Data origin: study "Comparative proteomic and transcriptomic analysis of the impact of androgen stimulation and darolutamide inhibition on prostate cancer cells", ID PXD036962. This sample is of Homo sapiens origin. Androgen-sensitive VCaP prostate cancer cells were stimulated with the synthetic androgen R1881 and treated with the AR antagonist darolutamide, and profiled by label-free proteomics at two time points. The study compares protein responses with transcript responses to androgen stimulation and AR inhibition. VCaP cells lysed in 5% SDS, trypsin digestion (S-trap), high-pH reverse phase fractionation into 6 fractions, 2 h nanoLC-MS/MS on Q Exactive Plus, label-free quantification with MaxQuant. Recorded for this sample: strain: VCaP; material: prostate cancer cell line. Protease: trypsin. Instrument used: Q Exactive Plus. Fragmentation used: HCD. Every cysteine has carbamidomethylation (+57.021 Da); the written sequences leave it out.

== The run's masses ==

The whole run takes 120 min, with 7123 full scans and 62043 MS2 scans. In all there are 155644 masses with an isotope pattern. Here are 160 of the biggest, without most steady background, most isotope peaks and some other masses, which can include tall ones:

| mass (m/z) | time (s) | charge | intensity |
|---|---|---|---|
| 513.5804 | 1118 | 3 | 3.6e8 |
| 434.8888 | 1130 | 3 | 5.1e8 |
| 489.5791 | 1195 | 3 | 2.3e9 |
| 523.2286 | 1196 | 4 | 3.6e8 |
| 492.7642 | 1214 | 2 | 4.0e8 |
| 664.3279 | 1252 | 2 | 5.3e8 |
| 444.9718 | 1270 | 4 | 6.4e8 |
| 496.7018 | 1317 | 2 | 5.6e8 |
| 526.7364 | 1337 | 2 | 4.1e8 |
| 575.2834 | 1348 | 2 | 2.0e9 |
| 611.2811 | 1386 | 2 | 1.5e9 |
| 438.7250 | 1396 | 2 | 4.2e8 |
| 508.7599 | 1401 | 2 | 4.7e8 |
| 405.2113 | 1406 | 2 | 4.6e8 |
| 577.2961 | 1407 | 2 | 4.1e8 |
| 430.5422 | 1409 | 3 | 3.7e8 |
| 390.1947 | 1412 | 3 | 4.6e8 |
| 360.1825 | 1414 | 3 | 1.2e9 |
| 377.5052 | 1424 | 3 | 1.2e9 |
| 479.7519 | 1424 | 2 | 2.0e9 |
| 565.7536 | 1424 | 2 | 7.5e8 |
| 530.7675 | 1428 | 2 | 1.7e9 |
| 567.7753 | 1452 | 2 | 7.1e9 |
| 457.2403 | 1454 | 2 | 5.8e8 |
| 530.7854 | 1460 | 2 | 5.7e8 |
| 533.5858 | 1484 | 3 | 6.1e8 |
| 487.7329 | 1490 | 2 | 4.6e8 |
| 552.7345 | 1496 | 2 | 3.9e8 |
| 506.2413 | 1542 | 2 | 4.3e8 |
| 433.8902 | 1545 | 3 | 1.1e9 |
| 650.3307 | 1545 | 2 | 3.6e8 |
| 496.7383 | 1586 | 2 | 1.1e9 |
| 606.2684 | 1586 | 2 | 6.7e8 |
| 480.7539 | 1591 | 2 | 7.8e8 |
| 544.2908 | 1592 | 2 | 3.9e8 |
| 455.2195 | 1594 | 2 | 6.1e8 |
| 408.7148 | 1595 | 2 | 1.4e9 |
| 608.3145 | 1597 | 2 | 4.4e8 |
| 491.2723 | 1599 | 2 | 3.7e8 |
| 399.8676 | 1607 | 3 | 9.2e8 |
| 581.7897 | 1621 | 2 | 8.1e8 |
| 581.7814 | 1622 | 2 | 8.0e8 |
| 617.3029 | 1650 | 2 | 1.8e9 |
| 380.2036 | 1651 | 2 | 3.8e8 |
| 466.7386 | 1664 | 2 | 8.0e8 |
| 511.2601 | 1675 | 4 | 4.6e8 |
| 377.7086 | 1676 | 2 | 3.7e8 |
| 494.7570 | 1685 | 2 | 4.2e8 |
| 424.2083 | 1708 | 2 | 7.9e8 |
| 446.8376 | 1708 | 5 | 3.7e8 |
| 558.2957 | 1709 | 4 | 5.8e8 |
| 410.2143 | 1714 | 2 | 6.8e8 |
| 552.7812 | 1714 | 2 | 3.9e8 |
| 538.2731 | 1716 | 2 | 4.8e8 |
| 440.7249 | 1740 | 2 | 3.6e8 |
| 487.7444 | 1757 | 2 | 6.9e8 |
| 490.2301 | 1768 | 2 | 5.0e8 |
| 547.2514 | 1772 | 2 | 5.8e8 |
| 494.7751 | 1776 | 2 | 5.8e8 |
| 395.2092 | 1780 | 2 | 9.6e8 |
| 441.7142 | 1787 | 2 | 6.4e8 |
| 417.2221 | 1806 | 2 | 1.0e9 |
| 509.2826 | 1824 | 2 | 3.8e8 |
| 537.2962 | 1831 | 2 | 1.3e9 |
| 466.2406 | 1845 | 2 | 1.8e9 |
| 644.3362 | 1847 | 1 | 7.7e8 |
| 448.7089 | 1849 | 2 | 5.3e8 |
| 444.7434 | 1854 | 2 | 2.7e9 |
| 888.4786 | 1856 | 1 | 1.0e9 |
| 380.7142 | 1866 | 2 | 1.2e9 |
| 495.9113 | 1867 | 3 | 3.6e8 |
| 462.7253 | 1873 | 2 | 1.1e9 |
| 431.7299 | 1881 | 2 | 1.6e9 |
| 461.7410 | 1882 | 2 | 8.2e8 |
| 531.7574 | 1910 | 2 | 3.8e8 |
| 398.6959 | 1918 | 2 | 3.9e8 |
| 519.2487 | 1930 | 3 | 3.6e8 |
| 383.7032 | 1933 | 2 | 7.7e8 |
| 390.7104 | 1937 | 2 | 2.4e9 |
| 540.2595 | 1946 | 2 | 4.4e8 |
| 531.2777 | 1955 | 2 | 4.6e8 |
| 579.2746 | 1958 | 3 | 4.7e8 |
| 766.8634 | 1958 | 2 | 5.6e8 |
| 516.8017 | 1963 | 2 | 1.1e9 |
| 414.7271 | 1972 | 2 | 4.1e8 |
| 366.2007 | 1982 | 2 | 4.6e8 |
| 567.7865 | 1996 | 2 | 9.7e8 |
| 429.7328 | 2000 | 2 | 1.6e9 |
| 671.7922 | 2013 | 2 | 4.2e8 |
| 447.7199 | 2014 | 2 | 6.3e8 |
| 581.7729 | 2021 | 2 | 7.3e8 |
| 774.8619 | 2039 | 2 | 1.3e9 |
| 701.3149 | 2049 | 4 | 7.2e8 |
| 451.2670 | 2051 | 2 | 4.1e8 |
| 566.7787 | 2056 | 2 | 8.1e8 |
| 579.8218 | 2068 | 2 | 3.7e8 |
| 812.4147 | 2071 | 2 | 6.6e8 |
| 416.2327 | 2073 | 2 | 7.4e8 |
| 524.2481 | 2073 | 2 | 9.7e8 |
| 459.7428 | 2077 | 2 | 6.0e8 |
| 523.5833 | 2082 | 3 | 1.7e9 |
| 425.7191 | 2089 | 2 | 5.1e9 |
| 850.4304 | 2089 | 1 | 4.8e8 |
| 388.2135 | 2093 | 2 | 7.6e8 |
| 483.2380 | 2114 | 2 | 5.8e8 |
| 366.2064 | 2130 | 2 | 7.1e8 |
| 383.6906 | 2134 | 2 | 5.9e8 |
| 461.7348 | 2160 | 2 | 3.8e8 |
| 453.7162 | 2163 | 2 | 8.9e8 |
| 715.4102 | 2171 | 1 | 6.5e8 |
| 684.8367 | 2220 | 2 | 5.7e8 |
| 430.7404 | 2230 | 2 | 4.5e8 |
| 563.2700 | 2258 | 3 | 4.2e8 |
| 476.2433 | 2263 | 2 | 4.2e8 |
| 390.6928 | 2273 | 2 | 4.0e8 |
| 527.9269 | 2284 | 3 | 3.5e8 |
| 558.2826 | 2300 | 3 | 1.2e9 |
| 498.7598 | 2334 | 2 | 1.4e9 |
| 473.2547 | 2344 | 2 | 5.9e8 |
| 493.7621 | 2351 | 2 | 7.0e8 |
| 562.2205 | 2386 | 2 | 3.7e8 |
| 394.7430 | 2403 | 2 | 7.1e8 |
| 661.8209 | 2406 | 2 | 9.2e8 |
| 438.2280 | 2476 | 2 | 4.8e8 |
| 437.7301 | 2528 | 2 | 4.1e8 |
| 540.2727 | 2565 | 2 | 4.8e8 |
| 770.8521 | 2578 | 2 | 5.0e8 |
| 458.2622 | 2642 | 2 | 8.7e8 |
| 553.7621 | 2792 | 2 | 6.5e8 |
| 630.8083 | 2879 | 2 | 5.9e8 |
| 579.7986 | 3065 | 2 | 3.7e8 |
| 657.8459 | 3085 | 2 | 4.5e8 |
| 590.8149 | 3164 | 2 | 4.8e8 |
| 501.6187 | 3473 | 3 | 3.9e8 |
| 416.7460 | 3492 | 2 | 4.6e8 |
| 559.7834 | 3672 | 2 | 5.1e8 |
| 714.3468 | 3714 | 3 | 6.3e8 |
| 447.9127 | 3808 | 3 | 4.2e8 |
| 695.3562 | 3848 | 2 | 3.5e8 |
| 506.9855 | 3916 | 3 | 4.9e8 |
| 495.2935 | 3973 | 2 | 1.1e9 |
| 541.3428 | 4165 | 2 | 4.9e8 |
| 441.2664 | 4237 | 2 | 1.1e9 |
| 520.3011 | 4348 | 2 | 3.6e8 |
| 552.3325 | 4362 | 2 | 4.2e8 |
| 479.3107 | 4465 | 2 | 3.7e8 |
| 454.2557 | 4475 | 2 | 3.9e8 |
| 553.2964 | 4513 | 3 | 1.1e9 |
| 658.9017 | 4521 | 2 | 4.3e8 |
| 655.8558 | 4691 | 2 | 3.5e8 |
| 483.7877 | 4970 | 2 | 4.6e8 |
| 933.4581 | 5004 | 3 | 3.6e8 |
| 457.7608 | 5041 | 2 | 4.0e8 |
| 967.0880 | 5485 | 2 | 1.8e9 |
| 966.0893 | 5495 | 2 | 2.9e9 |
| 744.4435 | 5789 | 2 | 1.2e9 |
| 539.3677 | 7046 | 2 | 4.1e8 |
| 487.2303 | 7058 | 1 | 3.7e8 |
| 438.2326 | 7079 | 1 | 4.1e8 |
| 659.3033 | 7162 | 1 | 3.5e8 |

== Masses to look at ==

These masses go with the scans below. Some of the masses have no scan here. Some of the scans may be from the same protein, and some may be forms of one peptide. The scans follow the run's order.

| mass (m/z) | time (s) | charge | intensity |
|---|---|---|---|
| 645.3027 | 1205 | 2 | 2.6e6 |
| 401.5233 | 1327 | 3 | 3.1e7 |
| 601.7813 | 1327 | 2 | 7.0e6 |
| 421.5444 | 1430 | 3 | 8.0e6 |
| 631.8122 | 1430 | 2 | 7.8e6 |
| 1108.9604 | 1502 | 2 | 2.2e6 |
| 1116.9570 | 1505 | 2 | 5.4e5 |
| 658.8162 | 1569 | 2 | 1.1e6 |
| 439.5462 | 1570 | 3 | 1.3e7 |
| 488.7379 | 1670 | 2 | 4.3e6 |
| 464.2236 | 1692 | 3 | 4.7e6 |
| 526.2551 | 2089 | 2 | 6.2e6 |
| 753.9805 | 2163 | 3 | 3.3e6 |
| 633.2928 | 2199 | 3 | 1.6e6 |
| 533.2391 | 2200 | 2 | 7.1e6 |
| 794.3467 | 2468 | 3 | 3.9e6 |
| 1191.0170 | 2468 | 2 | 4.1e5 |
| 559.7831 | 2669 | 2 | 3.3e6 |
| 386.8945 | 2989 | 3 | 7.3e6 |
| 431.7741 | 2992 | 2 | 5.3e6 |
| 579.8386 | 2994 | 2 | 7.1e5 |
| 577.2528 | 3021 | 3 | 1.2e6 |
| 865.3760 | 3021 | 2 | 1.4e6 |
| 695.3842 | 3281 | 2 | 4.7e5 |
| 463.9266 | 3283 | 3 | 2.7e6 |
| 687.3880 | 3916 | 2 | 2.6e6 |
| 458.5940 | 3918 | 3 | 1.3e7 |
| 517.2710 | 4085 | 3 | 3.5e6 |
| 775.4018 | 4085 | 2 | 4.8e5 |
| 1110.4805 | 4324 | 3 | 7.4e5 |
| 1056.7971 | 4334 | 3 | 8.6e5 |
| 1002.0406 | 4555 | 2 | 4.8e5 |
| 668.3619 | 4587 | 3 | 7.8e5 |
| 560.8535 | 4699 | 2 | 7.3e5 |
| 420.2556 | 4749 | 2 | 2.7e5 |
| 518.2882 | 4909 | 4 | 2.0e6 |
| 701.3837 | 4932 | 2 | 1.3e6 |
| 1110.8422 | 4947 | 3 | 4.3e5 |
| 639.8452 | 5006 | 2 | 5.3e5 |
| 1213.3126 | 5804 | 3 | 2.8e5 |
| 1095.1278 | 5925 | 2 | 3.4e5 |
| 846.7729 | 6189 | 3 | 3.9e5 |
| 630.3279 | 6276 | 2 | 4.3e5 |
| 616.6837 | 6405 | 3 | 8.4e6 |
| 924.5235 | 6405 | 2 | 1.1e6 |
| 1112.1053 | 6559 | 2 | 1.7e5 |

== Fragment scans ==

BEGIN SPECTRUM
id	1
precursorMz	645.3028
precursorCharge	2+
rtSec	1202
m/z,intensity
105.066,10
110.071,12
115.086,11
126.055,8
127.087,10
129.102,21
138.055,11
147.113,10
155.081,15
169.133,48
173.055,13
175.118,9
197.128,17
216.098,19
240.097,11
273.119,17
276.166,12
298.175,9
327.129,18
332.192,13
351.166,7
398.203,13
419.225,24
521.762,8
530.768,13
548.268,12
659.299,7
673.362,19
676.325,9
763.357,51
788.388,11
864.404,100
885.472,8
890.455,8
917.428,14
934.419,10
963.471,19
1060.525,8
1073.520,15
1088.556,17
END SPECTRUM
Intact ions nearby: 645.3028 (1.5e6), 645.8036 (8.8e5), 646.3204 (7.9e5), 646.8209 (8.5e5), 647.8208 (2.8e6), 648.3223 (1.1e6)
Possible peptides:
1) DGGPVTSQESGQK | 99%
Protein: Fanconi anemia group D2 protein (FANCD2, Q9BXW9)
Fragment ions:
- y8, 864.404
- y7, 763.357
- PV-CO internal, 169.133
- y4, 419.225
- y1-H2O, 129.102
- SQ internal, 216.098
- y9, 963.471
- b4, 327.129
- PV internal, 197.128
- SGQ internal, 273.119
- GP internal, 155.081
- y10++, 530.768
- b2, 173.055
- y3, 332.192
- y5, 548.268
- y1, 147.113
- GP-CO internal, 127.087
- PVT internal, 298.175
- y6, 676.325
- y10, 1060.525
- y10-H2O++, 521.762
- y6-NH3, 659.299

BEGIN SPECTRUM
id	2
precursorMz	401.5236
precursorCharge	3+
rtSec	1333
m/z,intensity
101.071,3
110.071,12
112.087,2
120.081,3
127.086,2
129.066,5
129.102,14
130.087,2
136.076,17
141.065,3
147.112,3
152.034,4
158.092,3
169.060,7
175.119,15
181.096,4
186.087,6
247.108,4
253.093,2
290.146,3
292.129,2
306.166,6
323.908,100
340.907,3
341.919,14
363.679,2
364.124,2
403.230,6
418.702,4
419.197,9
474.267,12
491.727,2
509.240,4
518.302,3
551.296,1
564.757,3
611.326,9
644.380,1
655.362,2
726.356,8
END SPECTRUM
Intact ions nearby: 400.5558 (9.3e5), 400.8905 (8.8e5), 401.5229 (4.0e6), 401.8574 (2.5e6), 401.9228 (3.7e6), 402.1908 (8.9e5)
Possible peptides:
1) GQYQDHAIDR | 99%
Protein: Scaffold attachment factor B2 (SAFB2, Q14151)
Fragment ions:
- Y immonium, 136.076
- y1, 175.119
- H immonium, 110.071
- y4, 474.267
- y5, 611.326
- y7-NH3++, 419.197
- y6, 726.356
- b2-NH3, 169.060
- b2, 186.087
- y3, 403.230
- y5++, 306.166
- y8++, 509.240
- y7-H2O++, 418.702
- y9-NH3++, 564.757
- y2, 290.146
- Q immonium, 101.071
- a2, 158.092
- y6++, 363.679
- R-NH3 immonium, 112.087
- DH internal, 253.093
- QY internal, 292.129

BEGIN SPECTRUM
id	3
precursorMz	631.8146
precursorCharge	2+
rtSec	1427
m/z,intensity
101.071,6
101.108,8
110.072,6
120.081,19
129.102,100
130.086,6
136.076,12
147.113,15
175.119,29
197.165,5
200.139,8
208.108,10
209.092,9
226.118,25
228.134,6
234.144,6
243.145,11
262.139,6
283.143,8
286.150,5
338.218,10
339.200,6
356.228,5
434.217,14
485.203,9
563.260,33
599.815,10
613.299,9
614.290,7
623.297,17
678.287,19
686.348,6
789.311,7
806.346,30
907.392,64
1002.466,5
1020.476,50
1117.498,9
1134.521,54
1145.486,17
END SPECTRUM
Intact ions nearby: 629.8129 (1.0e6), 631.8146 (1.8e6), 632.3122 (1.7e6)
Possible peptides:
1) KNLTQDEMQR | 99%
Protein: Eukaryotic translation initiation factor 3 subunit A (EIF3A, Q14152)
Fragment ions:
- y7, 907.392
- y9, 1134.521
- y8, 1020.476
- y4, 563.260
- y6, 806.346
- y1, 175.119
- b2-NH3, 226.118
- y5, 678.287
- prec-NH3++, 623.297
- y3, 434.217
- b2, 243.145
- b3-H2O, 338.218
- y9-NH3, 1117.498
- a1, 101.108
- NL-CO internal, 200.139
- y6-NH3, 789.311
- NL internal, 228.134
- Q immonium, 101.071
- b3-NH3, 339.200
- b3, 356.228
- y8-H2O, 1002.466
- y2-NH3, 286.150

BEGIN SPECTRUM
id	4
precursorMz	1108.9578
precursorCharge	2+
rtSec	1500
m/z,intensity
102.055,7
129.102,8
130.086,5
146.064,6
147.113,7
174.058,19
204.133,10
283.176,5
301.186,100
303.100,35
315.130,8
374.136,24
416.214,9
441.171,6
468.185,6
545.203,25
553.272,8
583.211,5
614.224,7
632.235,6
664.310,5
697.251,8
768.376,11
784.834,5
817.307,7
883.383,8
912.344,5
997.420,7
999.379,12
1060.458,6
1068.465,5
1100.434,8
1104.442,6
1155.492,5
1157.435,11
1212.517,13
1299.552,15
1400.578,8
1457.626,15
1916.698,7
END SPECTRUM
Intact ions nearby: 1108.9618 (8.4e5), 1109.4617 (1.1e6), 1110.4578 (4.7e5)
Possible peptides:
1) (ac)-MEANGSQGTSGSANDSQHDPGK | 99%
Protein: RNA-binding protein Musashi homolog 2 (MSI2, Q96DH6)
Fragment ions:
- y3, 301.186
- b2, 303.100
- b5, 545.203
- b3, 374.136
- b1, 174.058
- y15, 1457.626
- y13, 1299.552
- y12, 1212.517
- y7, 768.376
- y2, 204.133
- y4, 416.214
- y1-H2O, 129.102
- y14, 1400.578
- y8, 883.383
- y5, 553.272
- EAN internal, 315.130
- prec-NH3++, 1100.434
- b19, 1916.698
- b8, 817.307
- b6-H2O, 614.224
- y9, 997.420
- E immonium, 102.055
- y1, 147.113
- DSQH internal, 468.185
- b6, 632.235
- a1, 146.064
- y6-NH3, 664.310
- y3-H2O, 283.176
- y1-NH3, 130.086
- y16-NH3++, 784.834
- y10, 1068.465
- y11, 1155.492

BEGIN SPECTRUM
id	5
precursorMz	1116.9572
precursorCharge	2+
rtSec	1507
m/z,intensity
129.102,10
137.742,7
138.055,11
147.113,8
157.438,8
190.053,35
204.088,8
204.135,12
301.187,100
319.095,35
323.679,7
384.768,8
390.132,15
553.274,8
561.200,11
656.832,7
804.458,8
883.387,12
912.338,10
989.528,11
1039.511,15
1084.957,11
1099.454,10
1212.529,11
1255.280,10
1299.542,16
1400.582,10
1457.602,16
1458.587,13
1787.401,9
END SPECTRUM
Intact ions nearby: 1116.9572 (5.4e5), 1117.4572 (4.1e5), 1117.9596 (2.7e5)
Compared with scan 4, this peptide measures about 16.00 Da heavier. Shared peaks include that scan's y2, y3, y5, y8, y12, y13, y14 and y15. Moved by the same mass: that scan's b1 to 190.053, b2 to 319.095, b3 to 390.132, b5 to 561.200.
Possible peptides:
1) (ac)-M(ox)EANGSQGTSGSANDSQHDPGK | 99%
Protein: RNA-binding protein Musashi homolog 2 (MSI2, Q96DH6)
Fragment ions:
- y3, 301.187
- b1, 190.053
- b2, 319.095
- y15, 1457.602
- y13, 1299.542
- b3, 390.132
- y2, 204.135
- y8, 883.387
- b5, 561.200
- y12, 1212.529
- prec-CH4SO++, 1084.957
- y14, 1400.582
- y1-H2O, 129.102
- y5, 553.274
- y1, 147.113

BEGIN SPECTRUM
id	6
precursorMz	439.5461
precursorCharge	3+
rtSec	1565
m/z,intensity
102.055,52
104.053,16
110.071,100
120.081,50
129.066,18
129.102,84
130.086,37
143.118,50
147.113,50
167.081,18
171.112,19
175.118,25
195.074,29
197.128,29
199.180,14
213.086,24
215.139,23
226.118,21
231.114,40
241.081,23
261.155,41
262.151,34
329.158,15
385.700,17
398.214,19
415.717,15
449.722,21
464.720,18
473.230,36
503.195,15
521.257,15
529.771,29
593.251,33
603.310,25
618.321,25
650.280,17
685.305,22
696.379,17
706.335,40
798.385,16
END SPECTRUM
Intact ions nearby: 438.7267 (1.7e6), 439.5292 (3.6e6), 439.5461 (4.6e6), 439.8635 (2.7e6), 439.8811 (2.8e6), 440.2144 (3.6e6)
Possible peptides:
1) EEIDREFHNK | 99%
Protein: Protein LSM14 homolog A (LSM14A, Q8ND56)
Fragment ions:
- H immonium, 110.071
- y1-H2O, 129.102
- a1, 102.055
- F immonium, 120.081
- y1, 147.113
- y2, 261.155
- y1-NH3, 130.086
- y7++, 473.230
- y8++, 529.771
- b2-H2O, 241.081
- y3, 398.214
- y7-NH3++, 464.720
- y8-NH3++, 521.257
- y6++, 415.717

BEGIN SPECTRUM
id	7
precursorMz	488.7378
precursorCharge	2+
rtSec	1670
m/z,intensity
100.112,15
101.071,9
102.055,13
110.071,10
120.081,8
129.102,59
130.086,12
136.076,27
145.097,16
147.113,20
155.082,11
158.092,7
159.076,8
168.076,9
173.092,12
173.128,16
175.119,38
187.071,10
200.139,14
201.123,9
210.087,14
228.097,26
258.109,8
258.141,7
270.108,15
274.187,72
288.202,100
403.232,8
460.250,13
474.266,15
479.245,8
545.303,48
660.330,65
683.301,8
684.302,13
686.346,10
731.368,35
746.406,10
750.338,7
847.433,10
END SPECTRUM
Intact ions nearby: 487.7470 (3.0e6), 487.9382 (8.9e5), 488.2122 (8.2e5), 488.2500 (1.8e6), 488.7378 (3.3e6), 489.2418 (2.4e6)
Possible peptides:
1) GSTADAADLR | 99%
Protein: Serine/threonine-protein phosphatase 6 regulatory ankyrin repeat subunit C (ANKRD52, Q8NB46)
Fragment ions:
- y2, 288.202
- y6, 660.330
- y5, 545.303
- y1, 175.119
- y7, 731.368
- b3-H2O, 228.097
- TA-CO internal, 145.097
- y4, 474.266
- TA internal, 173.092
- TA-H2O internal, 155.082
- AD internal, 187.071
- AD-CO internal, 159.076
- ADA internal, 258.109
- y3, 403.232
- y1-NH3, 158.092

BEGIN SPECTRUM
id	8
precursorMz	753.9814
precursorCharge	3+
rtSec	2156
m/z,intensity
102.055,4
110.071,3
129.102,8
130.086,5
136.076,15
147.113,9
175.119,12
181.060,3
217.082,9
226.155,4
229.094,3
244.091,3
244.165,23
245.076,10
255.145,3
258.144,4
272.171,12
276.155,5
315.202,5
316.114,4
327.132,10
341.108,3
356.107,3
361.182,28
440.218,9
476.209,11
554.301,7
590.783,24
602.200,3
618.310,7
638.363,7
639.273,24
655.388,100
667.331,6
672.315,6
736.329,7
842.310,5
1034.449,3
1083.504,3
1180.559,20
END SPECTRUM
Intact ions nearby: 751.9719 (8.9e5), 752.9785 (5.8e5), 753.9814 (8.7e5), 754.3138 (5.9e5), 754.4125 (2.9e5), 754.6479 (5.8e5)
Possible peptides:
1) DENNEEDAYPDNVHAAAEEK | 90%
Protein: Isoform 2 of Cationic amino acid transporter 2 (SLC7A2, P52569-2) (or a close relative)
Fragment ions:
- y11++, 590.783
- y11, 1180.559
- Y immonium, 136.076
- b2, 245.076
- PDN internal, 327.132
- a2, 217.082
- y1, 147.113
- y1-H2O, 129.102
- y6, 618.310
- y12++, 672.315
- y1-NH3, 130.086
- y2, 276.155
- y2-H2O, 258.144
- EDA internal, 316.114
- E immonium, 102.055
- y10, 1083.504
- b3-H2O, 341.108
- H immonium, 110.071
- b5, 602.200

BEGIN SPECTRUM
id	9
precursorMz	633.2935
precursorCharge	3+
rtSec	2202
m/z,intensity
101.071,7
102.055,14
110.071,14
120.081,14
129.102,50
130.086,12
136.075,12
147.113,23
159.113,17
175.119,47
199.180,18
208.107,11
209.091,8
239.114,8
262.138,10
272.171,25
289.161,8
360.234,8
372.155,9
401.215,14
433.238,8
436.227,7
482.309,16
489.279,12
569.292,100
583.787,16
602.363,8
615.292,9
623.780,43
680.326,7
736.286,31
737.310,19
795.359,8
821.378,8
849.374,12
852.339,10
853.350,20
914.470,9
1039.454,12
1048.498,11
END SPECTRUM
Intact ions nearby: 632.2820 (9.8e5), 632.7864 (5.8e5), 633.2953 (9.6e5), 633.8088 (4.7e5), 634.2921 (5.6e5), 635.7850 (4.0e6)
Possible peptides:
1) RYEDDGISDDEIEGKR via the M+1 peak | 90%
Protein: Lysine-specific demethylase 2A (KDM2A, Q9Y2K7)
Fragment ions:
- y1, 175.119
- b6, 736.286
- E immonium, 102.055
- Y immonium, 136.075
- b7, 849.374
- y4, 489.279
- y9, 1048.498
- a7, 821.378
- y5, 602.363
- y3, 360.234

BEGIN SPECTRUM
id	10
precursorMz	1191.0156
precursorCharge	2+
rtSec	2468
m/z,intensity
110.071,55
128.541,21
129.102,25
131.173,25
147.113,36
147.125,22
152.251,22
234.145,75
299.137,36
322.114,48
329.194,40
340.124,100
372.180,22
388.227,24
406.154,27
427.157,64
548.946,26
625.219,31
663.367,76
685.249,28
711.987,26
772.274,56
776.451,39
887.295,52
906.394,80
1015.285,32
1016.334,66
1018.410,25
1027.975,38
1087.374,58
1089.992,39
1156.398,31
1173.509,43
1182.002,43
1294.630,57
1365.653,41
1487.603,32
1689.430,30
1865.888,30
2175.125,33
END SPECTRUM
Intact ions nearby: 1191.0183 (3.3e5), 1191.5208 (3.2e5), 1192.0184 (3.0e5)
Possible peptides:
1) DSHSSEEDEASSQTDLSQTISK | 99%
Protein: Torsin-1A-interacting protein 1 (TOR1AIP1, Q5JTV8)
Fragment ions:
- b3, 340.124
- y6, 663.367
- y2, 234.145
- b9, 1016.334
- b4, 427.157
- b10, 1087.374
- y12, 1294.630
- b7, 772.274
- H immonium, 110.071
- b8, 887.295
- b3-H2O, 322.114
- prec-H2O++, 1182.002
- y20++, 1089.992
- y7, 776.451
- y1, 147.113
- b11-H2O, 1156.398
- b6-H2O, 625.219
- y1-H2O, 129.102

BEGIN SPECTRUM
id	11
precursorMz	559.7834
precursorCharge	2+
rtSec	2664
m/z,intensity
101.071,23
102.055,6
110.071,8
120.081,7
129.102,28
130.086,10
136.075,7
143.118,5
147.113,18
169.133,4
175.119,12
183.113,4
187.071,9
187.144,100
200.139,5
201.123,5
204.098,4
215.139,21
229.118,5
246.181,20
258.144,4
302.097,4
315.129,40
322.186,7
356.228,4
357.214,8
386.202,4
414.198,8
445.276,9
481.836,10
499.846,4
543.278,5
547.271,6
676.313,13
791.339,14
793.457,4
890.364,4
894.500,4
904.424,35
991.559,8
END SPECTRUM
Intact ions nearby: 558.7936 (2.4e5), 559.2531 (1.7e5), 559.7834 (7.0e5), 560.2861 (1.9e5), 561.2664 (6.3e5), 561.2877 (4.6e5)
Possible peptides:
1) TILDEGDEVK | 99%
Protein: Protein Jade-3 (JADE3, Q92613)
Fragment ions:
- a2, 187.144
- y8, 904.424
- y1-H2O, 129.102
- b2, 215.139
- y2, 246.181
- y1, 147.113
- y7, 791.339
- y6, 676.313
- y1-NH3, 130.086
- EG internal, 187.071
- y3-H2O, 357.214
- y5, 547.271
- E immonium, 102.055
- LD-CO internal, 201.123
- LD internal, 229.118
- DEG internal, 302.097

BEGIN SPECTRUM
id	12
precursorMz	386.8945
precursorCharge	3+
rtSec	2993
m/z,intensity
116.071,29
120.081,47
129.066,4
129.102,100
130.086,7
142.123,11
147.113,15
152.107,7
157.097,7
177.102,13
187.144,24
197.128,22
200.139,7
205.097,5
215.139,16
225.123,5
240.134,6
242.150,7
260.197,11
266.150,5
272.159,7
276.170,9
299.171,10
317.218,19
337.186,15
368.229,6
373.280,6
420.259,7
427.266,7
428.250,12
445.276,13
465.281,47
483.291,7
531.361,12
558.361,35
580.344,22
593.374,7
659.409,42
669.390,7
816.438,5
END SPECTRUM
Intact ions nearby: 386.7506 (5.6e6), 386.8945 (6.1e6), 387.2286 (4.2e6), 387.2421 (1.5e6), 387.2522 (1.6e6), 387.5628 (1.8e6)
Possible peptides:
1) VGFFKPPAAKP | 99%
Protein: Protein FAM210B, mitochondrial (FAM210B, Q96KR6)
Fragment ions:
- a2, 129.102
- F immonium, 120.081
- PPAAK internal, 465.281
- y1, 116.071
- y6, 580.344
- PPAA internal, 337.186
- a3, 276.170
- y5++, 242.150
- b2, 157.097
- y5, 483.291
- y4-H2O, 368.229
- PAA internal, 240.134
- PPA internal, 266.150

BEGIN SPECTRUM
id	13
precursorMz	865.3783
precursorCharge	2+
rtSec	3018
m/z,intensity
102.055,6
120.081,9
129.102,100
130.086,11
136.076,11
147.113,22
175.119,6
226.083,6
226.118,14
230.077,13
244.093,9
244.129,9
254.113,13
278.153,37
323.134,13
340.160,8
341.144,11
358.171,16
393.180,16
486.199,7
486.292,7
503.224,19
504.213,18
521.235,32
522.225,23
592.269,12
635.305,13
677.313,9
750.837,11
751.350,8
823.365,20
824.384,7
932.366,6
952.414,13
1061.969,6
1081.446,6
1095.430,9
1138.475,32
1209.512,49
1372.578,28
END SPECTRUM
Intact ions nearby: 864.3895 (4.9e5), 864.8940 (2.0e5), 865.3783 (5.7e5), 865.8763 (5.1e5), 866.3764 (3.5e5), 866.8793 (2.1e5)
Possible peptides:
1) NDKYAGEEGMIEDMK | 99%
Protein: Protein polybromo-1 (PBRM1, Q86U86)
Fragment ions:
- y1-H2O, 129.102
- y11, 1209.512
- y2, 278.153
- b4, 521.235
- y10, 1138.475
- y12, 1372.578
- y4, 522.225
- y1, 147.113
- y7, 823.365
- b4-H2O, 503.224
- b4-NH3, 504.213
- b3, 358.171
- y3, 393.180
- b2, 230.077
- y5, 635.305
- y8, 952.414
- b5, 592.269
- b3-NH3, 341.144
- Y immonium, 136.076
- y13++, 750.837
- y1-NH3, 130.086
- b10, 1095.430
- DK internal, 244.129
- b3-H2O, 340.160
- y9, 1081.446
- E immonium, 102.055

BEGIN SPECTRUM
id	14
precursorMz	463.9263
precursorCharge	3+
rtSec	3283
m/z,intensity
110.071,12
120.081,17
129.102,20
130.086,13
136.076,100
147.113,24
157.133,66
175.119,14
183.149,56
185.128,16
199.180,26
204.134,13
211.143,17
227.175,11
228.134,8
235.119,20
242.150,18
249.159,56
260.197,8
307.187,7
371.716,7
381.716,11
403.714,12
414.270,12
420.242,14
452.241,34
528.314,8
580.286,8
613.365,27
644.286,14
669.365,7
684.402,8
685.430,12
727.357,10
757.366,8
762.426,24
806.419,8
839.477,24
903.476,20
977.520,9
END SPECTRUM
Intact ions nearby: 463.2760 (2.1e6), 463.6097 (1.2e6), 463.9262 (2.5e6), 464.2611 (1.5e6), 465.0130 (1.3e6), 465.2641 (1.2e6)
Possible peptides:
1) IYPLPHM(ox)YVIK | 98%
Protein: Succinate dehydrogenase [ubiquinone] iron-sulfur subunit, mitochondrial (SDHB, P21912)
Fragment ions:
- Y immonium, 136.076
- a2, 249.159
- y7++, 452.241
- y1, 147.113
- y7-CH4SO, 839.477
- y7, 903.476
- y1-H2O, 129.102
- PHM(ox)YV internal, 644.286
- y7-CH4SO++, 420.242
- y1-NH3, 130.086
- H immonium, 110.071
- y6++, 403.714
- y6, 806.419
- y2, 260.197
- PHM(ox)YVI internal, 757.366
- y6-CH4SO++, 371.716
- y5, 669.365

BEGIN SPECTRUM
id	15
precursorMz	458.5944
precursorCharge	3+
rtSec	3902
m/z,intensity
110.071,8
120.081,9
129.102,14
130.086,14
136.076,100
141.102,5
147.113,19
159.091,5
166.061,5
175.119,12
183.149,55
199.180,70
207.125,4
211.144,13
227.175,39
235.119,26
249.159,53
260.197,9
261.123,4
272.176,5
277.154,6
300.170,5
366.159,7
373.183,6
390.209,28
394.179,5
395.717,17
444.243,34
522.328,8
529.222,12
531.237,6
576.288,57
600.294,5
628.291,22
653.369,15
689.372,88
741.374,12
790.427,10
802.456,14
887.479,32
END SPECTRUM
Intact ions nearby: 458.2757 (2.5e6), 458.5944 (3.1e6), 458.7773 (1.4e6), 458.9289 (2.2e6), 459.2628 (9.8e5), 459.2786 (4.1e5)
Against scan 14, this peptide measures about 16.00 Da lighter. The peaks in common include that scan's y1 and y2. Shifted by that mass, divided by the ion's charge: scan 14's y5 to 653.369, y6 to 790.427, y6++ to 395.717, y7 to 887.479, y7++ to 444.243.
Possible peptides:
1) IYPLPHMYVIK | 99%
Protein: Succinate dehydrogenase [ubiquinone] iron-sulfur subunit, mitochondrial (SDHB, P21912)
Fragment ions:
- Y immonium, 136.076
- a2, 249.159
- y7++, 444.243
- y7, 887.479
- PHMYV internal, 628.291
- y1, 147.113
- y6++, 395.717
- y5, 653.369
- y1-H2O, 129.102
- y1-NH3, 130.086
- PHMY internal, 529.222
- PHMYVI internal, 741.374
- y6, 790.427
- y2, 260.197
- y4, 522.328
- H immonium, 110.071
- PHM internal, 366.159
- HMYV internal, 531.237
- b2, 277.154
- MYV internal, 394.179
Probable co-eluting peptide: LLLWSQR [z=2] - y1 175.119, b2 227.175, y3 390.209, y4 576.288, y5 689.372, y6 802.456

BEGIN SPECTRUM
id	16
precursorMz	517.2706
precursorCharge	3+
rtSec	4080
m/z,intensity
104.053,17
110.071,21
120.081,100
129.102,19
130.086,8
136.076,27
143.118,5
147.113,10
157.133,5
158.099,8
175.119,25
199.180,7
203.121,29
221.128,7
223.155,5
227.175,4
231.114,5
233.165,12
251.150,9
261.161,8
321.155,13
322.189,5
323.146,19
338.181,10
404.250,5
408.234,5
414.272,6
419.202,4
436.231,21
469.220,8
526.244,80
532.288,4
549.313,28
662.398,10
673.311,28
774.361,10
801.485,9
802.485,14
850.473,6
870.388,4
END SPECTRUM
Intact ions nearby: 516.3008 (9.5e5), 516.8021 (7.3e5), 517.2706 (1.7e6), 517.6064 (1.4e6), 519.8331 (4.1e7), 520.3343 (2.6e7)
Possible peptides:
1) ANHLLLNTFGMYR | 99%
Protein: Probable proton-coupled zinc antiporter SLC30A4 (SLC30A4, O14863)
Fragment ions:
- F immonium, 120.081
- y4, 526.244
- b5, 549.313
- y5, 673.311
- Y immonium, 136.076
- y1, 175.119
- b4, 436.231
- H immonium, 110.071
- b3, 323.146
- M immonium, 104.053
- y2-NH3, 321.155
- y2, 338.181
- y6, 774.361
- b6, 662.398
- HL internal, 251.150
- y3, 469.220
- LL-CO internal, 199.180
- a4, 408.234
- HL-CO internal, 223.155
- b5-NH3, 532.288
- y7-H2O, 870.388
- b4-NH3, 419.202
- LL internal, 227.175

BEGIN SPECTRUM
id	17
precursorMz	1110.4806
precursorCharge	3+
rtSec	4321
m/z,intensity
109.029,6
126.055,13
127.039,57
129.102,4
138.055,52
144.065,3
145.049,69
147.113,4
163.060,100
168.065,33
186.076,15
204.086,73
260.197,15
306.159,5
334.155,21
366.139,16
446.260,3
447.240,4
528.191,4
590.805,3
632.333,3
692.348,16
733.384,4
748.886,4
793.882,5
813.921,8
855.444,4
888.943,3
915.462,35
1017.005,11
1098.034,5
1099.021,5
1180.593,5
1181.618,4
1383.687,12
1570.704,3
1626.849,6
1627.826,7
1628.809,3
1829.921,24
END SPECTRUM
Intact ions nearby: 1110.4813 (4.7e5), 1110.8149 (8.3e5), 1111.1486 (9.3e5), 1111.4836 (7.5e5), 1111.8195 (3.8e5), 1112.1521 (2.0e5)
Possible peptides:
1) FWLPHN(HexNAc2Hex8)VTWADLK | 90%
Protein: Ceramide synthase 6 (CERS6, Q6ZMG9)
Fragment ions:
- HexNAc oxonium, 204.086
- HexNAc fragment oxonium, 138.055
- Y1++, 915.462
- HexNAc-2H2O oxonium, 168.065
- Y1, 1829.921
- b2, 334.155
- HexHexNAc oxonium, 366.139
- y2, 260.197
- HexNAc-H2O oxonium, 186.076
- Y2++, 1017.005
- Y0++, 813.921
- Y0, 1626.849
- y10, 1180.593
- a2, 306.159
- Y3++, 1098.034
- y6, 733.384
- y1-H2O, 129.102
- b3, 447.240
- y1, 147.113
- Hex2HexNAc oxonium, 528.191
- y4, 446.260
- y5, 632.333
- HexNAc fragment oxonium, 144.065
- y10++, 590.805

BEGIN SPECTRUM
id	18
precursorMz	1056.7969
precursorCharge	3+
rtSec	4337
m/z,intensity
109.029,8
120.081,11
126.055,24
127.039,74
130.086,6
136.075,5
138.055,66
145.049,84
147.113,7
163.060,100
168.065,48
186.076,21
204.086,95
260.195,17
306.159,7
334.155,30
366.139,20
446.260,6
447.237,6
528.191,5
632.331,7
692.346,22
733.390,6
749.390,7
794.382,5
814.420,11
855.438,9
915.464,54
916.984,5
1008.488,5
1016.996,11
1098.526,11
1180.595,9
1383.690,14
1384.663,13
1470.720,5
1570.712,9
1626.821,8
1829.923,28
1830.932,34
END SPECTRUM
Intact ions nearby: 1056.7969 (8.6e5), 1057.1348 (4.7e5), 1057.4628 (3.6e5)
Possible peptides:
1) FWLPHN(HexNAc2Hex7)VTWADLK via the M+1 peak | 90%
Protein: Ceramide synthase 6 (CERS6, Q6ZMG9)
Fragment ions:
- HexNAc oxonium, 204.086
- HexNAc fragment oxonium, 138.055
- Y1++, 915.464
- HexNAc-2H2O oxonium, 168.065
- Y1 M+1, 1830.932
- b2, 334.155
- Y1, 1829.923
- HexNAc-H2O oxonium, 186.076
- HexHexNAc oxonium, 366.139
- y2, 260.195
- F immonium, 120.081
- Y2++, 1016.996
- y10, 1180.595
- Y0, 1626.821
- y1, 147.113
- y5, 632.331
- a2, 306.159
- y6, 733.390
- y1-NH3, 130.086
- y4, 446.260
- b3, 447.237
- Hex2HexNAc oxonium, 528.191

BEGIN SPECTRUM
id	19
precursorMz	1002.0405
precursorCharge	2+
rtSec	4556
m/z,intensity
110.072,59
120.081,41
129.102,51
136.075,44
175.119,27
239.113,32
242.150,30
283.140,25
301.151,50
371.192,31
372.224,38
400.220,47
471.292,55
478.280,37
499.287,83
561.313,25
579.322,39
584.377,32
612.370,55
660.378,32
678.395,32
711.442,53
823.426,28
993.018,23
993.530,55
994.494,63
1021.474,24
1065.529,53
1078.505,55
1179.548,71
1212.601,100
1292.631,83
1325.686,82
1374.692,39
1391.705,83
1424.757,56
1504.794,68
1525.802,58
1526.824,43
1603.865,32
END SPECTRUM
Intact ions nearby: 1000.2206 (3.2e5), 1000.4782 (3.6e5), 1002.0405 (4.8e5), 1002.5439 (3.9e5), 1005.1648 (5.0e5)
Possible peptides:
1) IGAVHTVIFAGFSAESLAGR | 90%
Protein: Acetyl-coenzyme A synthetase 2-like, mitochondrial (ACSS1, Q9NUB1)
Fragment ions:
- y12, 1212.601
- y13, 1325.686
- y10, 994.494
- H immonium, 110.072
- y15, 1525.802
- y14, 1424.757
- prec-NH3++, 993.530
- y11, 1065.529
- F immonium, 120.081
- b6, 579.322
- b5, 478.280
- HT internal, 239.113
- b7, 678.395
- b7-H2O, 660.378
- b3, 242.150
- y16-NH3++, 823.426
- y1, 175.119
- b6-H2O, 561.313

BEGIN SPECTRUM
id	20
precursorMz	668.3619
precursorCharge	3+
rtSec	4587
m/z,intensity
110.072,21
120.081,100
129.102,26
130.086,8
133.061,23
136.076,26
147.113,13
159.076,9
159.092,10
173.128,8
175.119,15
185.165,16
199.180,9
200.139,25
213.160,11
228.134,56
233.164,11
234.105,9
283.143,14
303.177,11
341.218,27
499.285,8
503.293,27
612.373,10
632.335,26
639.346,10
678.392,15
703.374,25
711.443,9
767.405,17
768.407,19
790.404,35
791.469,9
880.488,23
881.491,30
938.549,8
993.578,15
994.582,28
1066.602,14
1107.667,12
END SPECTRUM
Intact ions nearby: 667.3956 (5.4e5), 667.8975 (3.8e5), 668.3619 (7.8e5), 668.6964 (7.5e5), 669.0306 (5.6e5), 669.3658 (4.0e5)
Possible peptides:
1) IGAVHTVIFAGFSAESLAGR | 99%
Protein: Acetyl-coenzyme A synthetase 2-like, mitochondrial (ACSS1, Q9NUB1)
Fragment ions:
- F immonium, 120.081
- GAV internal, 228.134
- y8, 790.404
- b4, 341.218
- y5, 503.293
- y6, 632.335
- y7, 703.374
- H immonium, 110.072
- VI-CO internal, 185.165
- b7, 678.392
- y1, 175.119
- b11, 1066.602
- y3, 303.177
- VI internal, 213.160
- SA internal, 159.076
- b8, 791.469
- b9, 938.549

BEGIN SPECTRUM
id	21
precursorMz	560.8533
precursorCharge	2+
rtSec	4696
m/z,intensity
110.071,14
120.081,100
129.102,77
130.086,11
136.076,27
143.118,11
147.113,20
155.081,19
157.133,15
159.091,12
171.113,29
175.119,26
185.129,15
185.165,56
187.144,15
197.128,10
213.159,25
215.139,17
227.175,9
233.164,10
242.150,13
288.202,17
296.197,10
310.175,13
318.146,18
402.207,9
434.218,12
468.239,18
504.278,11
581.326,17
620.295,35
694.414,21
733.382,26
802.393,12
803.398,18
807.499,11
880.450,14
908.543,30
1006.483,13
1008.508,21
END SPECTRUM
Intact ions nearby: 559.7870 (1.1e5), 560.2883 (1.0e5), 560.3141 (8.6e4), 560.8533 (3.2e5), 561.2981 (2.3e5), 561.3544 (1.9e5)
Possible peptides:
1) VLTLLLSAYK | 99%
Protein: NAD(+) hydrolase SARM1 (SARM1, Q6SZW1)
Fragment ions:
- y1-H2O, 129.102
- a2, 185.165
- y8, 908.543
- Y immonium, 136.076
- b2, 213.159
- y6, 694.414
- y1, 147.113
- y4, 468.239
- y5, 581.326
- y2, 310.175
- y1-NH3, 130.086
- y7, 807.499
- b3-H2O, 296.197
Probable co-eluting peptide: LGAFLWMQR [z=2] - b2 171.113, y1 175.119, b3 242.150, y3 434.218, y4 620.295, y5 733.382, y6 880.450, y8 1008.508

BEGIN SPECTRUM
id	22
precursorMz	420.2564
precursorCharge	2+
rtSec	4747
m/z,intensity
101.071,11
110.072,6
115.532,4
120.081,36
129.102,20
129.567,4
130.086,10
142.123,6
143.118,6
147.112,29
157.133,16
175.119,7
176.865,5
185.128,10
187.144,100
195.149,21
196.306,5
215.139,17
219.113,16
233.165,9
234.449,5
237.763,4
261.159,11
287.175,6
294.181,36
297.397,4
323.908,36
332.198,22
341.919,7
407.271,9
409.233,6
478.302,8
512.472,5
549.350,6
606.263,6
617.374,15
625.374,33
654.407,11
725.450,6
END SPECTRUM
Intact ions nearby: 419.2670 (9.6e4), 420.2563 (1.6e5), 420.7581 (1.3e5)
Possible peptides:
1) TLFAIFK | 98%
Protein: One cut domain family member 2 (ONECUT2, O95948)
Fragment ions:
- a2, 187.144
- y2, 294.181
- F immonium, 120.081
- y5, 625.374
- y1, 147.112
- LFA internal, 332.198
- y1-H2O, 129.102
- b2, 215.139
- AI-CO internal, 157.133
- FA internal, 219.113
- LF internal, 261.159
- AI internal, 185.128
- y1-NH3, 130.086
- LF-CO internal, 233.165
- y4, 478.302

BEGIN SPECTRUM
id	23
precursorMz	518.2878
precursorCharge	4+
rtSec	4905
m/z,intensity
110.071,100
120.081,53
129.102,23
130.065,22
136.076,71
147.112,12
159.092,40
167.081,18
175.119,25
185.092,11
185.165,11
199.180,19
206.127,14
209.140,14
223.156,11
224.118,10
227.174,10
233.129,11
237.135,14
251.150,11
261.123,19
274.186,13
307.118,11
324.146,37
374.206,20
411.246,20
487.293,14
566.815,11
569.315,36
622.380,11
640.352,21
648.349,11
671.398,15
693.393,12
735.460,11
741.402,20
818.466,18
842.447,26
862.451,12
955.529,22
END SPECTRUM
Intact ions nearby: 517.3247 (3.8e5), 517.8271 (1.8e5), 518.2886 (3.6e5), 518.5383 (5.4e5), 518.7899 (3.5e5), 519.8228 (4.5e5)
Possible peptides:
1) WHIDTILHVLTTAGTHVR | 99%
Protein: AP-1 complex subunit gamma-like 2 (AP1G2, O75843)
Fragment ions:
- H immonium, 110.071
- W immonium, 159.092
- b2, 324.146
- y5, 569.315
- y8, 842.447
- y1, 175.119
- y9, 955.529
- y6, 640.352
- y3, 411.246
- y7, 741.402
- IL-CO internal, 199.180
- HV-CO internal, 209.140
- y3++, 206.127
- HV internal, 237.135
- y2, 274.186
- HI-CO internal, 223.156
- HI internal, 251.150
- IL internal, 227.174

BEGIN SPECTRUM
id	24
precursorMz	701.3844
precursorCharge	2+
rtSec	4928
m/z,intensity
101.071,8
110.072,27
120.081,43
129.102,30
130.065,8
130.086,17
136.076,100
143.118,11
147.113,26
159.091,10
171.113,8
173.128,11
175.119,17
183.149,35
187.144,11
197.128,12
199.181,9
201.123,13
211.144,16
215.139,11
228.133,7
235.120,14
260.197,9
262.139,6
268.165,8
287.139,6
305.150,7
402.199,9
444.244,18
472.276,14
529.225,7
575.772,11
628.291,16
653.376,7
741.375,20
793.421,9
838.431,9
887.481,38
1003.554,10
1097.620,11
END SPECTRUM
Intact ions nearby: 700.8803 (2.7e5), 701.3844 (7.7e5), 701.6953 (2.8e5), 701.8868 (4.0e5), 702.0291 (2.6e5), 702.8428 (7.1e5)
Relative to scan 15, the neutral mass is about 27.99 Da heavier. Recurring here: scan 15's y1, y2, y7 and y7++. Shifted by that mass: scan 15's b2 to 305.150.
Possible peptides:
1) (fo)-IYPLPHMYVIK | 85%
Protein: Succinate dehydrogenase [ubiquinone] iron-sulfur subunit, mitochondrial (SDHB, P21912)
Fragment ions:
- Y immonium, 136.076
- y7, 887.481
- PL-CO internal, 183.149
- y1-H2O, 129.102
- H immonium, 110.072
- y1, 147.113
- PHMYVI internal, 741.375
- y7++, 444.244
- y1-NH3, 130.086
- PHMYV internal, 628.291
- PL internal, 211.144
- PH internal, 235.120
- y9, 1097.620
- b3, 402.199
- y2, 260.197
- b2, 305.150
- PHMY internal, 529.225
- b2-H2O, 287.139

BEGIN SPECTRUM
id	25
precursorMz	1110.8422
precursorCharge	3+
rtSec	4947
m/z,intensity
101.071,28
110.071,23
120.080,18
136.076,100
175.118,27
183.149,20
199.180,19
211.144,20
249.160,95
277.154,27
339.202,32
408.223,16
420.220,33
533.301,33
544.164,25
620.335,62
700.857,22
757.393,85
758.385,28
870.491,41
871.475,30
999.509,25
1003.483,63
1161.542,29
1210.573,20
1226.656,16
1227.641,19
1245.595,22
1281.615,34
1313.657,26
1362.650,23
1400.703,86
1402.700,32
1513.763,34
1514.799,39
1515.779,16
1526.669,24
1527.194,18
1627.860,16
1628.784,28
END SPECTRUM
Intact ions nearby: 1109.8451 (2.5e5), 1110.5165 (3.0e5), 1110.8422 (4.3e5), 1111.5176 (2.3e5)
Possible peptides:
1) YCCGAGTAADTDMTTQLISSNLELHSLSTGR | 90%
Protein: Proteasome subunit beta type-7 (PSMB7, Q99436)
Fragment ions:
- Y immonium, 136.076
- y13, 1400.703
- y7, 757.393
- y6, 620.335
- y8, 870.491
- y5, 533.301
- y4, 420.220
- Q immonium, 101.071
- y1, 175.118
- y12, 1313.657
- y9, 999.509
- H immonium, 110.071
- y23++, 1245.595
- y13++, 700.857
- y11, 1226.656

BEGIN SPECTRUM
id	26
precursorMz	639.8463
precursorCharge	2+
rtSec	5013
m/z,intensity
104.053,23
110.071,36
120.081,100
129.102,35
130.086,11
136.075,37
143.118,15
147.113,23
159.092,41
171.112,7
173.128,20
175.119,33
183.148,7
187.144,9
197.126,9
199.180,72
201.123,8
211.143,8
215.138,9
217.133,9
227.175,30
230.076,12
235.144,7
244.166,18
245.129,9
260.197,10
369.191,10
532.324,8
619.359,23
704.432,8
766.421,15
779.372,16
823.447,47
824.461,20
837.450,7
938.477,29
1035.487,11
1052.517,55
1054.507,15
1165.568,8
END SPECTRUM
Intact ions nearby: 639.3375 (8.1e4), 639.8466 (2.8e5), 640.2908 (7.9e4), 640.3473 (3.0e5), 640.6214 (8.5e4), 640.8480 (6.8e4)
Possible peptides:
1) LLNDGFSMLLR | 99%
Protein: Protein MMS22-like (MMS22L, Q6ZRQ5)
Fragment ions:
- F immonium, 120.081
- a2, 199.180
- y9, 1052.517
- y7, 823.447
- y1, 175.119
- b2, 227.175
- y8, 938.477
- y5, 619.359
- M immonium, 104.053
- y6, 766.421
- ND internal, 230.076
- y9-NH3, 1035.487
- y4, 532.324

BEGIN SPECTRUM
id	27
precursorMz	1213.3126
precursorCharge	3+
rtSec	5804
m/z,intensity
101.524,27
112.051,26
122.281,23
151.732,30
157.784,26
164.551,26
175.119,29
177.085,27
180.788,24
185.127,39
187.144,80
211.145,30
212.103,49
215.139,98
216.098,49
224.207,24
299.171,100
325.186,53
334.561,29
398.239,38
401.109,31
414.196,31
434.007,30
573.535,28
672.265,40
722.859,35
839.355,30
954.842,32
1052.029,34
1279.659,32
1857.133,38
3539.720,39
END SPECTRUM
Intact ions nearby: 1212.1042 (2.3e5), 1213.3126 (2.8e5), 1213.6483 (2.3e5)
Possible peptides: unidentified

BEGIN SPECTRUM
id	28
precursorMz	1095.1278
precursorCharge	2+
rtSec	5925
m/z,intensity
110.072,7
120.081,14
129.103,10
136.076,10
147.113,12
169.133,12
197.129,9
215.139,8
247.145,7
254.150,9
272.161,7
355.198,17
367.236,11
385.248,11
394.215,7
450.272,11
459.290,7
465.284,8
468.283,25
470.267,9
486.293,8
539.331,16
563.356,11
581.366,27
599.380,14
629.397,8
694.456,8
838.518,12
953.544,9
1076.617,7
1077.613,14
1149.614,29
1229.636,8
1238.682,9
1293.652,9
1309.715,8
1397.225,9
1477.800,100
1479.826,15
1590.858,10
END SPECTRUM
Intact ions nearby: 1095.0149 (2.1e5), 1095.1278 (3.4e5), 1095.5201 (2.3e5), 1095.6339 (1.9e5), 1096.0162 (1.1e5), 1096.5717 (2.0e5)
Possible peptides:
1) TLSALLLPAAGLDDVSLPVAPR | 90%
Protein: Ras GTPase-activating-like protein IQGAP3 (IQGAP3, Q86VI3)
Fragment ions:
- y15, 1477.800
- b6-H2O, 581.366
- b5-H2O, 468.283
- b4-H2O, 355.198
- y5, 539.331
- b6, 599.380
- y8, 838.518
- LSAL internal, 385.248
- y9, 953.544
- y12, 1238.682
- b2-H2O, 197.129
- LSA-H2O internal, 254.150
- y13, 1309.715
- b7-H2O, 694.456
- b2, 215.139
- b5, 486.293
- LSA internal, 272.161

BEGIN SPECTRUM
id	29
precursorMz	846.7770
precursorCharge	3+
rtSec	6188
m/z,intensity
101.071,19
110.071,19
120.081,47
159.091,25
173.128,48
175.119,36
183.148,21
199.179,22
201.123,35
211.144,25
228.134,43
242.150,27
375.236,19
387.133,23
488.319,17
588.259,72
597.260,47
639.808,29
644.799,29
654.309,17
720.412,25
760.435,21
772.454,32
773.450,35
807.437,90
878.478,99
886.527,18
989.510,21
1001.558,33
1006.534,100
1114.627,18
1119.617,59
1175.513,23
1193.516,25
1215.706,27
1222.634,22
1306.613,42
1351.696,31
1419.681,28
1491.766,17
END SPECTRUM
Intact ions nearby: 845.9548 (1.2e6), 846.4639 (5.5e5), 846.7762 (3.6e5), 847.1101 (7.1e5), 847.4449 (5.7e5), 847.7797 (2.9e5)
Possible peptides:
1) LPDNEVHWDSIIIQASTMIISR | 99%
Protein: Trafficking protein particle complex subunit 11 (TRAPPC11, Q7Z392)
Fragment ions:
- y9, 1006.534
- y8, 878.478
- y7, 807.437
- b10-H2O++, 588.259
- y10, 1119.617
- SI-CO internal, 173.128
- b10++, 597.260
- b11, 1306.613
- y1, 175.119
- SI internal, 201.123
- b11-H2O++, 644.799
- b12, 1419.681
- IQ internal, 242.150
- y6, 720.412
- W immonium, 159.091
- b10, 1193.516
- b2, 211.144
- b10-H2O, 1175.513
- a2, 183.148
- y9-NH3, 989.510
- y3, 375.236
- Q immonium, 101.071
- H immonium, 110.071
- y4, 488.319

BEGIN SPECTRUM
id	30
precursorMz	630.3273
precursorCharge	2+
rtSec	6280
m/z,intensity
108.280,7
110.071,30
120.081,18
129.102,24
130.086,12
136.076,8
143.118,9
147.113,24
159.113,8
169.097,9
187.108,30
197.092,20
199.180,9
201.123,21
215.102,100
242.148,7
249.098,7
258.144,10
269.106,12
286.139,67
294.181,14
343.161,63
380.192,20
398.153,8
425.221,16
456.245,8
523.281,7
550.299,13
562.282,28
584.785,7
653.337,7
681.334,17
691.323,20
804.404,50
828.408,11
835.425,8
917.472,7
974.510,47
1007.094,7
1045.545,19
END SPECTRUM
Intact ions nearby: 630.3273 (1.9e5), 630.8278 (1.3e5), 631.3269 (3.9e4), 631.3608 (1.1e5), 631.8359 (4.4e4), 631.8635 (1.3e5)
Possible peptides:
1) (fo)-SVAGILEHMFK | 90%
Protein: NAD(+) hydrolase SARM1 (SARM1, Q6SZW1)
Fragment ions:
- b2, 215.102
- b3, 286.139
- b4, 343.161
- y6, 804.404
- y8, 974.510
- H immonium, 110.071
- a2, 187.108
- y4, 562.282
- y1-H2O, 129.102
- y1, 147.113
- LEH internal, 380.192
- y5, 691.323
- b2-H2O, 197.092
- y9, 1045.545
- F immonium, 120.081
- y3, 425.221
- y2, 294.181
- y1-NH3, 130.086
- HM internal, 269.106
- a3, 258.144
- b5, 456.245
- b8, 835.425
- AGI internal, 242.148
- y9++, 523.281

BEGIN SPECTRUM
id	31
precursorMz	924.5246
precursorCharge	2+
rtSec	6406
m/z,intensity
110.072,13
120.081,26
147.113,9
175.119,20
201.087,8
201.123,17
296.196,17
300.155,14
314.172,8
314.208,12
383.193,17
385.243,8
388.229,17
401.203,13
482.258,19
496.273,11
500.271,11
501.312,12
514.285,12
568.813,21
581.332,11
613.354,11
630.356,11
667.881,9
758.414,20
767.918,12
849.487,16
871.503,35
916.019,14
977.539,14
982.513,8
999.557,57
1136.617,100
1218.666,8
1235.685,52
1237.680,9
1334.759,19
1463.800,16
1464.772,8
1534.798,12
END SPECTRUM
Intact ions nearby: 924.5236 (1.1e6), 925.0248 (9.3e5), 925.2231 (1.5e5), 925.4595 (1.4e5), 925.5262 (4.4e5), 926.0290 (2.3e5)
Possible peptides:
1) LSIAEVVHQLQEIAAAR | 99%
Protein: Cyclin-G-associated kinase (GAK, O14976)
Fragment ions:
- y10, 1136.617
- y9, 999.557
- y11, 1235.685
- y8, 871.503
- y10++, 568.813
- y1, 175.119
- y7, 758.414
- y12, 1334.759
- b3-H2O, 296.196
- b2, 201.123
- y4, 388.229
- b8, 849.487
- y13, 1463.800
- b9, 977.539
- AEV internal, 300.155
- SIAE internal, 401.203
- H immonium, 110.072
- y14++, 767.918
- b5, 514.285
- b3, 314.208
- y5, 501.312
- y6, 630.356
- b5-H2O, 496.273
- b6, 613.354
- y12++, 667.881
- IAE internal, 314.172
- AE internal, 201.087
- b4, 385.243

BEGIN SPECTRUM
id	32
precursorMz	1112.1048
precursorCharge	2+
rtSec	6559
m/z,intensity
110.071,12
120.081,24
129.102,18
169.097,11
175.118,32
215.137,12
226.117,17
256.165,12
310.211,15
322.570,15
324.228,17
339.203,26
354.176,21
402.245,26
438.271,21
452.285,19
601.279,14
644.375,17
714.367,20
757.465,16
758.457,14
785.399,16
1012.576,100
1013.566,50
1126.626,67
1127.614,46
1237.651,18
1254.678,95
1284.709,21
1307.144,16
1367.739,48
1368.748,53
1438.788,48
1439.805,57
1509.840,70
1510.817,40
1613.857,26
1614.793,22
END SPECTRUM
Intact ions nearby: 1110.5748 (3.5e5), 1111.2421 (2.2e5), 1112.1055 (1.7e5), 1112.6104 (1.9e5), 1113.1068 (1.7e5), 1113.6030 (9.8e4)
Possible peptides:
1) GVVEDTLAALQNPSALLENLR | 99%
Protein: Ras GTPase-activating-like protein IQGAP3 (IQGAP3, Q86VI3)
Fragment ions:
- y9, 1012.576
- y11, 1254.678
- y14, 1509.840
- y10, 1126.626
- y12 M+1, 1368.748
- y13, 1438.788
- y12, 1367.739
- y1, 175.118
- y3, 402.245
- b7, 714.367
- a2, 129.102
- y11-NH3, 1237.651
- y5, 644.375
- b8, 785.399
- y6, 757.465
- b6, 601.279
- TL internal, 215.137
- b3, 256.165

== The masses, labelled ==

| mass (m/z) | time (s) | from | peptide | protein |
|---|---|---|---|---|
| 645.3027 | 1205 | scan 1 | DGGPVTSQESGQK | FANCD2 |
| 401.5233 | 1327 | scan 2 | GQYQDHAIDR | SAFB2 |
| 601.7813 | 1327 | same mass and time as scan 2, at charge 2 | GQYQDHAIDR | SAFB2 |
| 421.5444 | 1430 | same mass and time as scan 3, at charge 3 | KNLTQDEMQR | EIF3A |
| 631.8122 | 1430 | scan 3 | KNLTQDEMQR | EIF3A |
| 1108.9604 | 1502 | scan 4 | (ac)-MEANGSQGTSGSANDSQHDPGK | MSI2 |
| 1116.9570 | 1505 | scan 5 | (ac)-M(ox)EANGSQGTSGSANDSQHDPGK | MSI2 |
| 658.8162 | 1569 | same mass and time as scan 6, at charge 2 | EEIDREFHNK | LSM14A |
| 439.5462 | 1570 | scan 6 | EEIDREFHNK | LSM14A |
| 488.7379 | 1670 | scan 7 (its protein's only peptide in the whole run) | GSTADAADLR | ANKRD52 (rests on one peptide) |
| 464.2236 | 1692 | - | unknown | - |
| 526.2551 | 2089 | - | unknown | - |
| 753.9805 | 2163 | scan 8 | DENNEEDAYPDNVHAAAEEK | SLC7A2 (or a close relative) |
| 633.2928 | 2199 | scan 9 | RYEDDGISDDEIEGKR via the M+1 peak | KDM2A |
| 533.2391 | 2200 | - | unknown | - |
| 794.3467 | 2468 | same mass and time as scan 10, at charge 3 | DSHSSEEDEASSQTDLSQTISK | TOR1AIP1 |
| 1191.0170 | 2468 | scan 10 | DSHSSEEDEASSQTDLSQTISK | TOR1AIP1 |
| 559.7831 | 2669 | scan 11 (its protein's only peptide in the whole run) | TILDEGDEVK | JADE3 (rests on one peptide) |
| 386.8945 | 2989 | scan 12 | VGFFKPPAAKP | FAM210B |
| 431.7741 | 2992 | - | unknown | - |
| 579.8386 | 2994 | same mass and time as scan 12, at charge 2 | VGFFKPPAAKP | FAM210B |
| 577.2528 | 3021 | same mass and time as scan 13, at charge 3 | NDKYAGEEGMIEDMK | PBRM1 |
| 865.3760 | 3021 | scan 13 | NDKYAGEEGMIEDMK | PBRM1 |
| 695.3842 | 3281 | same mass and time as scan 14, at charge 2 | IYPLPHM(ox)YVIK | SDHB |
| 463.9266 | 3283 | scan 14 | IYPLPHM(ox)YVIK | SDHB |
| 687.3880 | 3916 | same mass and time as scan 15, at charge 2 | IYPLPHMYVIK | SDHB |
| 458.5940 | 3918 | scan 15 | IYPLPHMYVIK | SDHB |
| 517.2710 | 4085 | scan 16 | ANHLLLNTFGMYR | SLC30A4 |
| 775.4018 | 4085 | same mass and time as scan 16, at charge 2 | ANHLLLNTFGMYR | SLC30A4 |
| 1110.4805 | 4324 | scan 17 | FWLPHN(HexNAc2Hex8)VTWADLK | CERS6 |
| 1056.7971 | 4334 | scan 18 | FWLPHN(HexNAc2Hex7)VTWADLK via the M+1 peak | CERS6 |
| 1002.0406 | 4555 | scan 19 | IGAVHTVIFAGFSAESLAGR | ACSS1 |
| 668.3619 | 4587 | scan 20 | IGAVHTVIFAGFSAESLAGR | ACSS1 |
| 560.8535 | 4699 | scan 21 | VLTLLLSAYK | SARM1 |
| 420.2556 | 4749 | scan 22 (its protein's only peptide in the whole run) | TLFAIFK | ONECUT2 (rests on one peptide) |
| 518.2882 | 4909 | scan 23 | WHIDTILHVLTTAGTHVR | AP1G2 |
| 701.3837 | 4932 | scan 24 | (fo)-IYPLPHMYVIK | SDHB |
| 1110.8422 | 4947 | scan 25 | YCCGAGTAADTDMTTQLISSNLELHSLSTGR | PSMB7 |
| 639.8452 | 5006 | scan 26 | LLNDGFSMLLR | MMS22L |
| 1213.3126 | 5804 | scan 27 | unknown | - |
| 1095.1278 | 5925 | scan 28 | TLSALLLPAAGLDDVSLPVAPR | IQGAP3 |
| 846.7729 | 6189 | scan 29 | LPDNEVHWDSIIIQASTMIISR | TRAPPC11 |
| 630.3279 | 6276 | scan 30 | (fo)-SVAGILEHMFK | SARM1 |
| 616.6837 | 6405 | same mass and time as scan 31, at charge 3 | LSIAEVVHQLQEIAAAR | GAK |
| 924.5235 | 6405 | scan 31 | LSIAEVVHQLQEIAAAR | GAK |
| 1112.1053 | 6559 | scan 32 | GVVEDTLAALQNPSALLENLR | IQGAP3 |

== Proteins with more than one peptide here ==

- Scans 21 and 30: 2 peptides of NAD(+) hydrolase SARM1 (SARM1, Q6SZW1). These scans cover residues 2-11 and 183-193 of its 724 residues.
- Scans 28 and 32: 2 peptides of Ras GTPase-activating-like protein IQGAP3 (IQGAP3, Q86VI3). These scans cover residues 221-241 and 543-564 of its 1631 residues.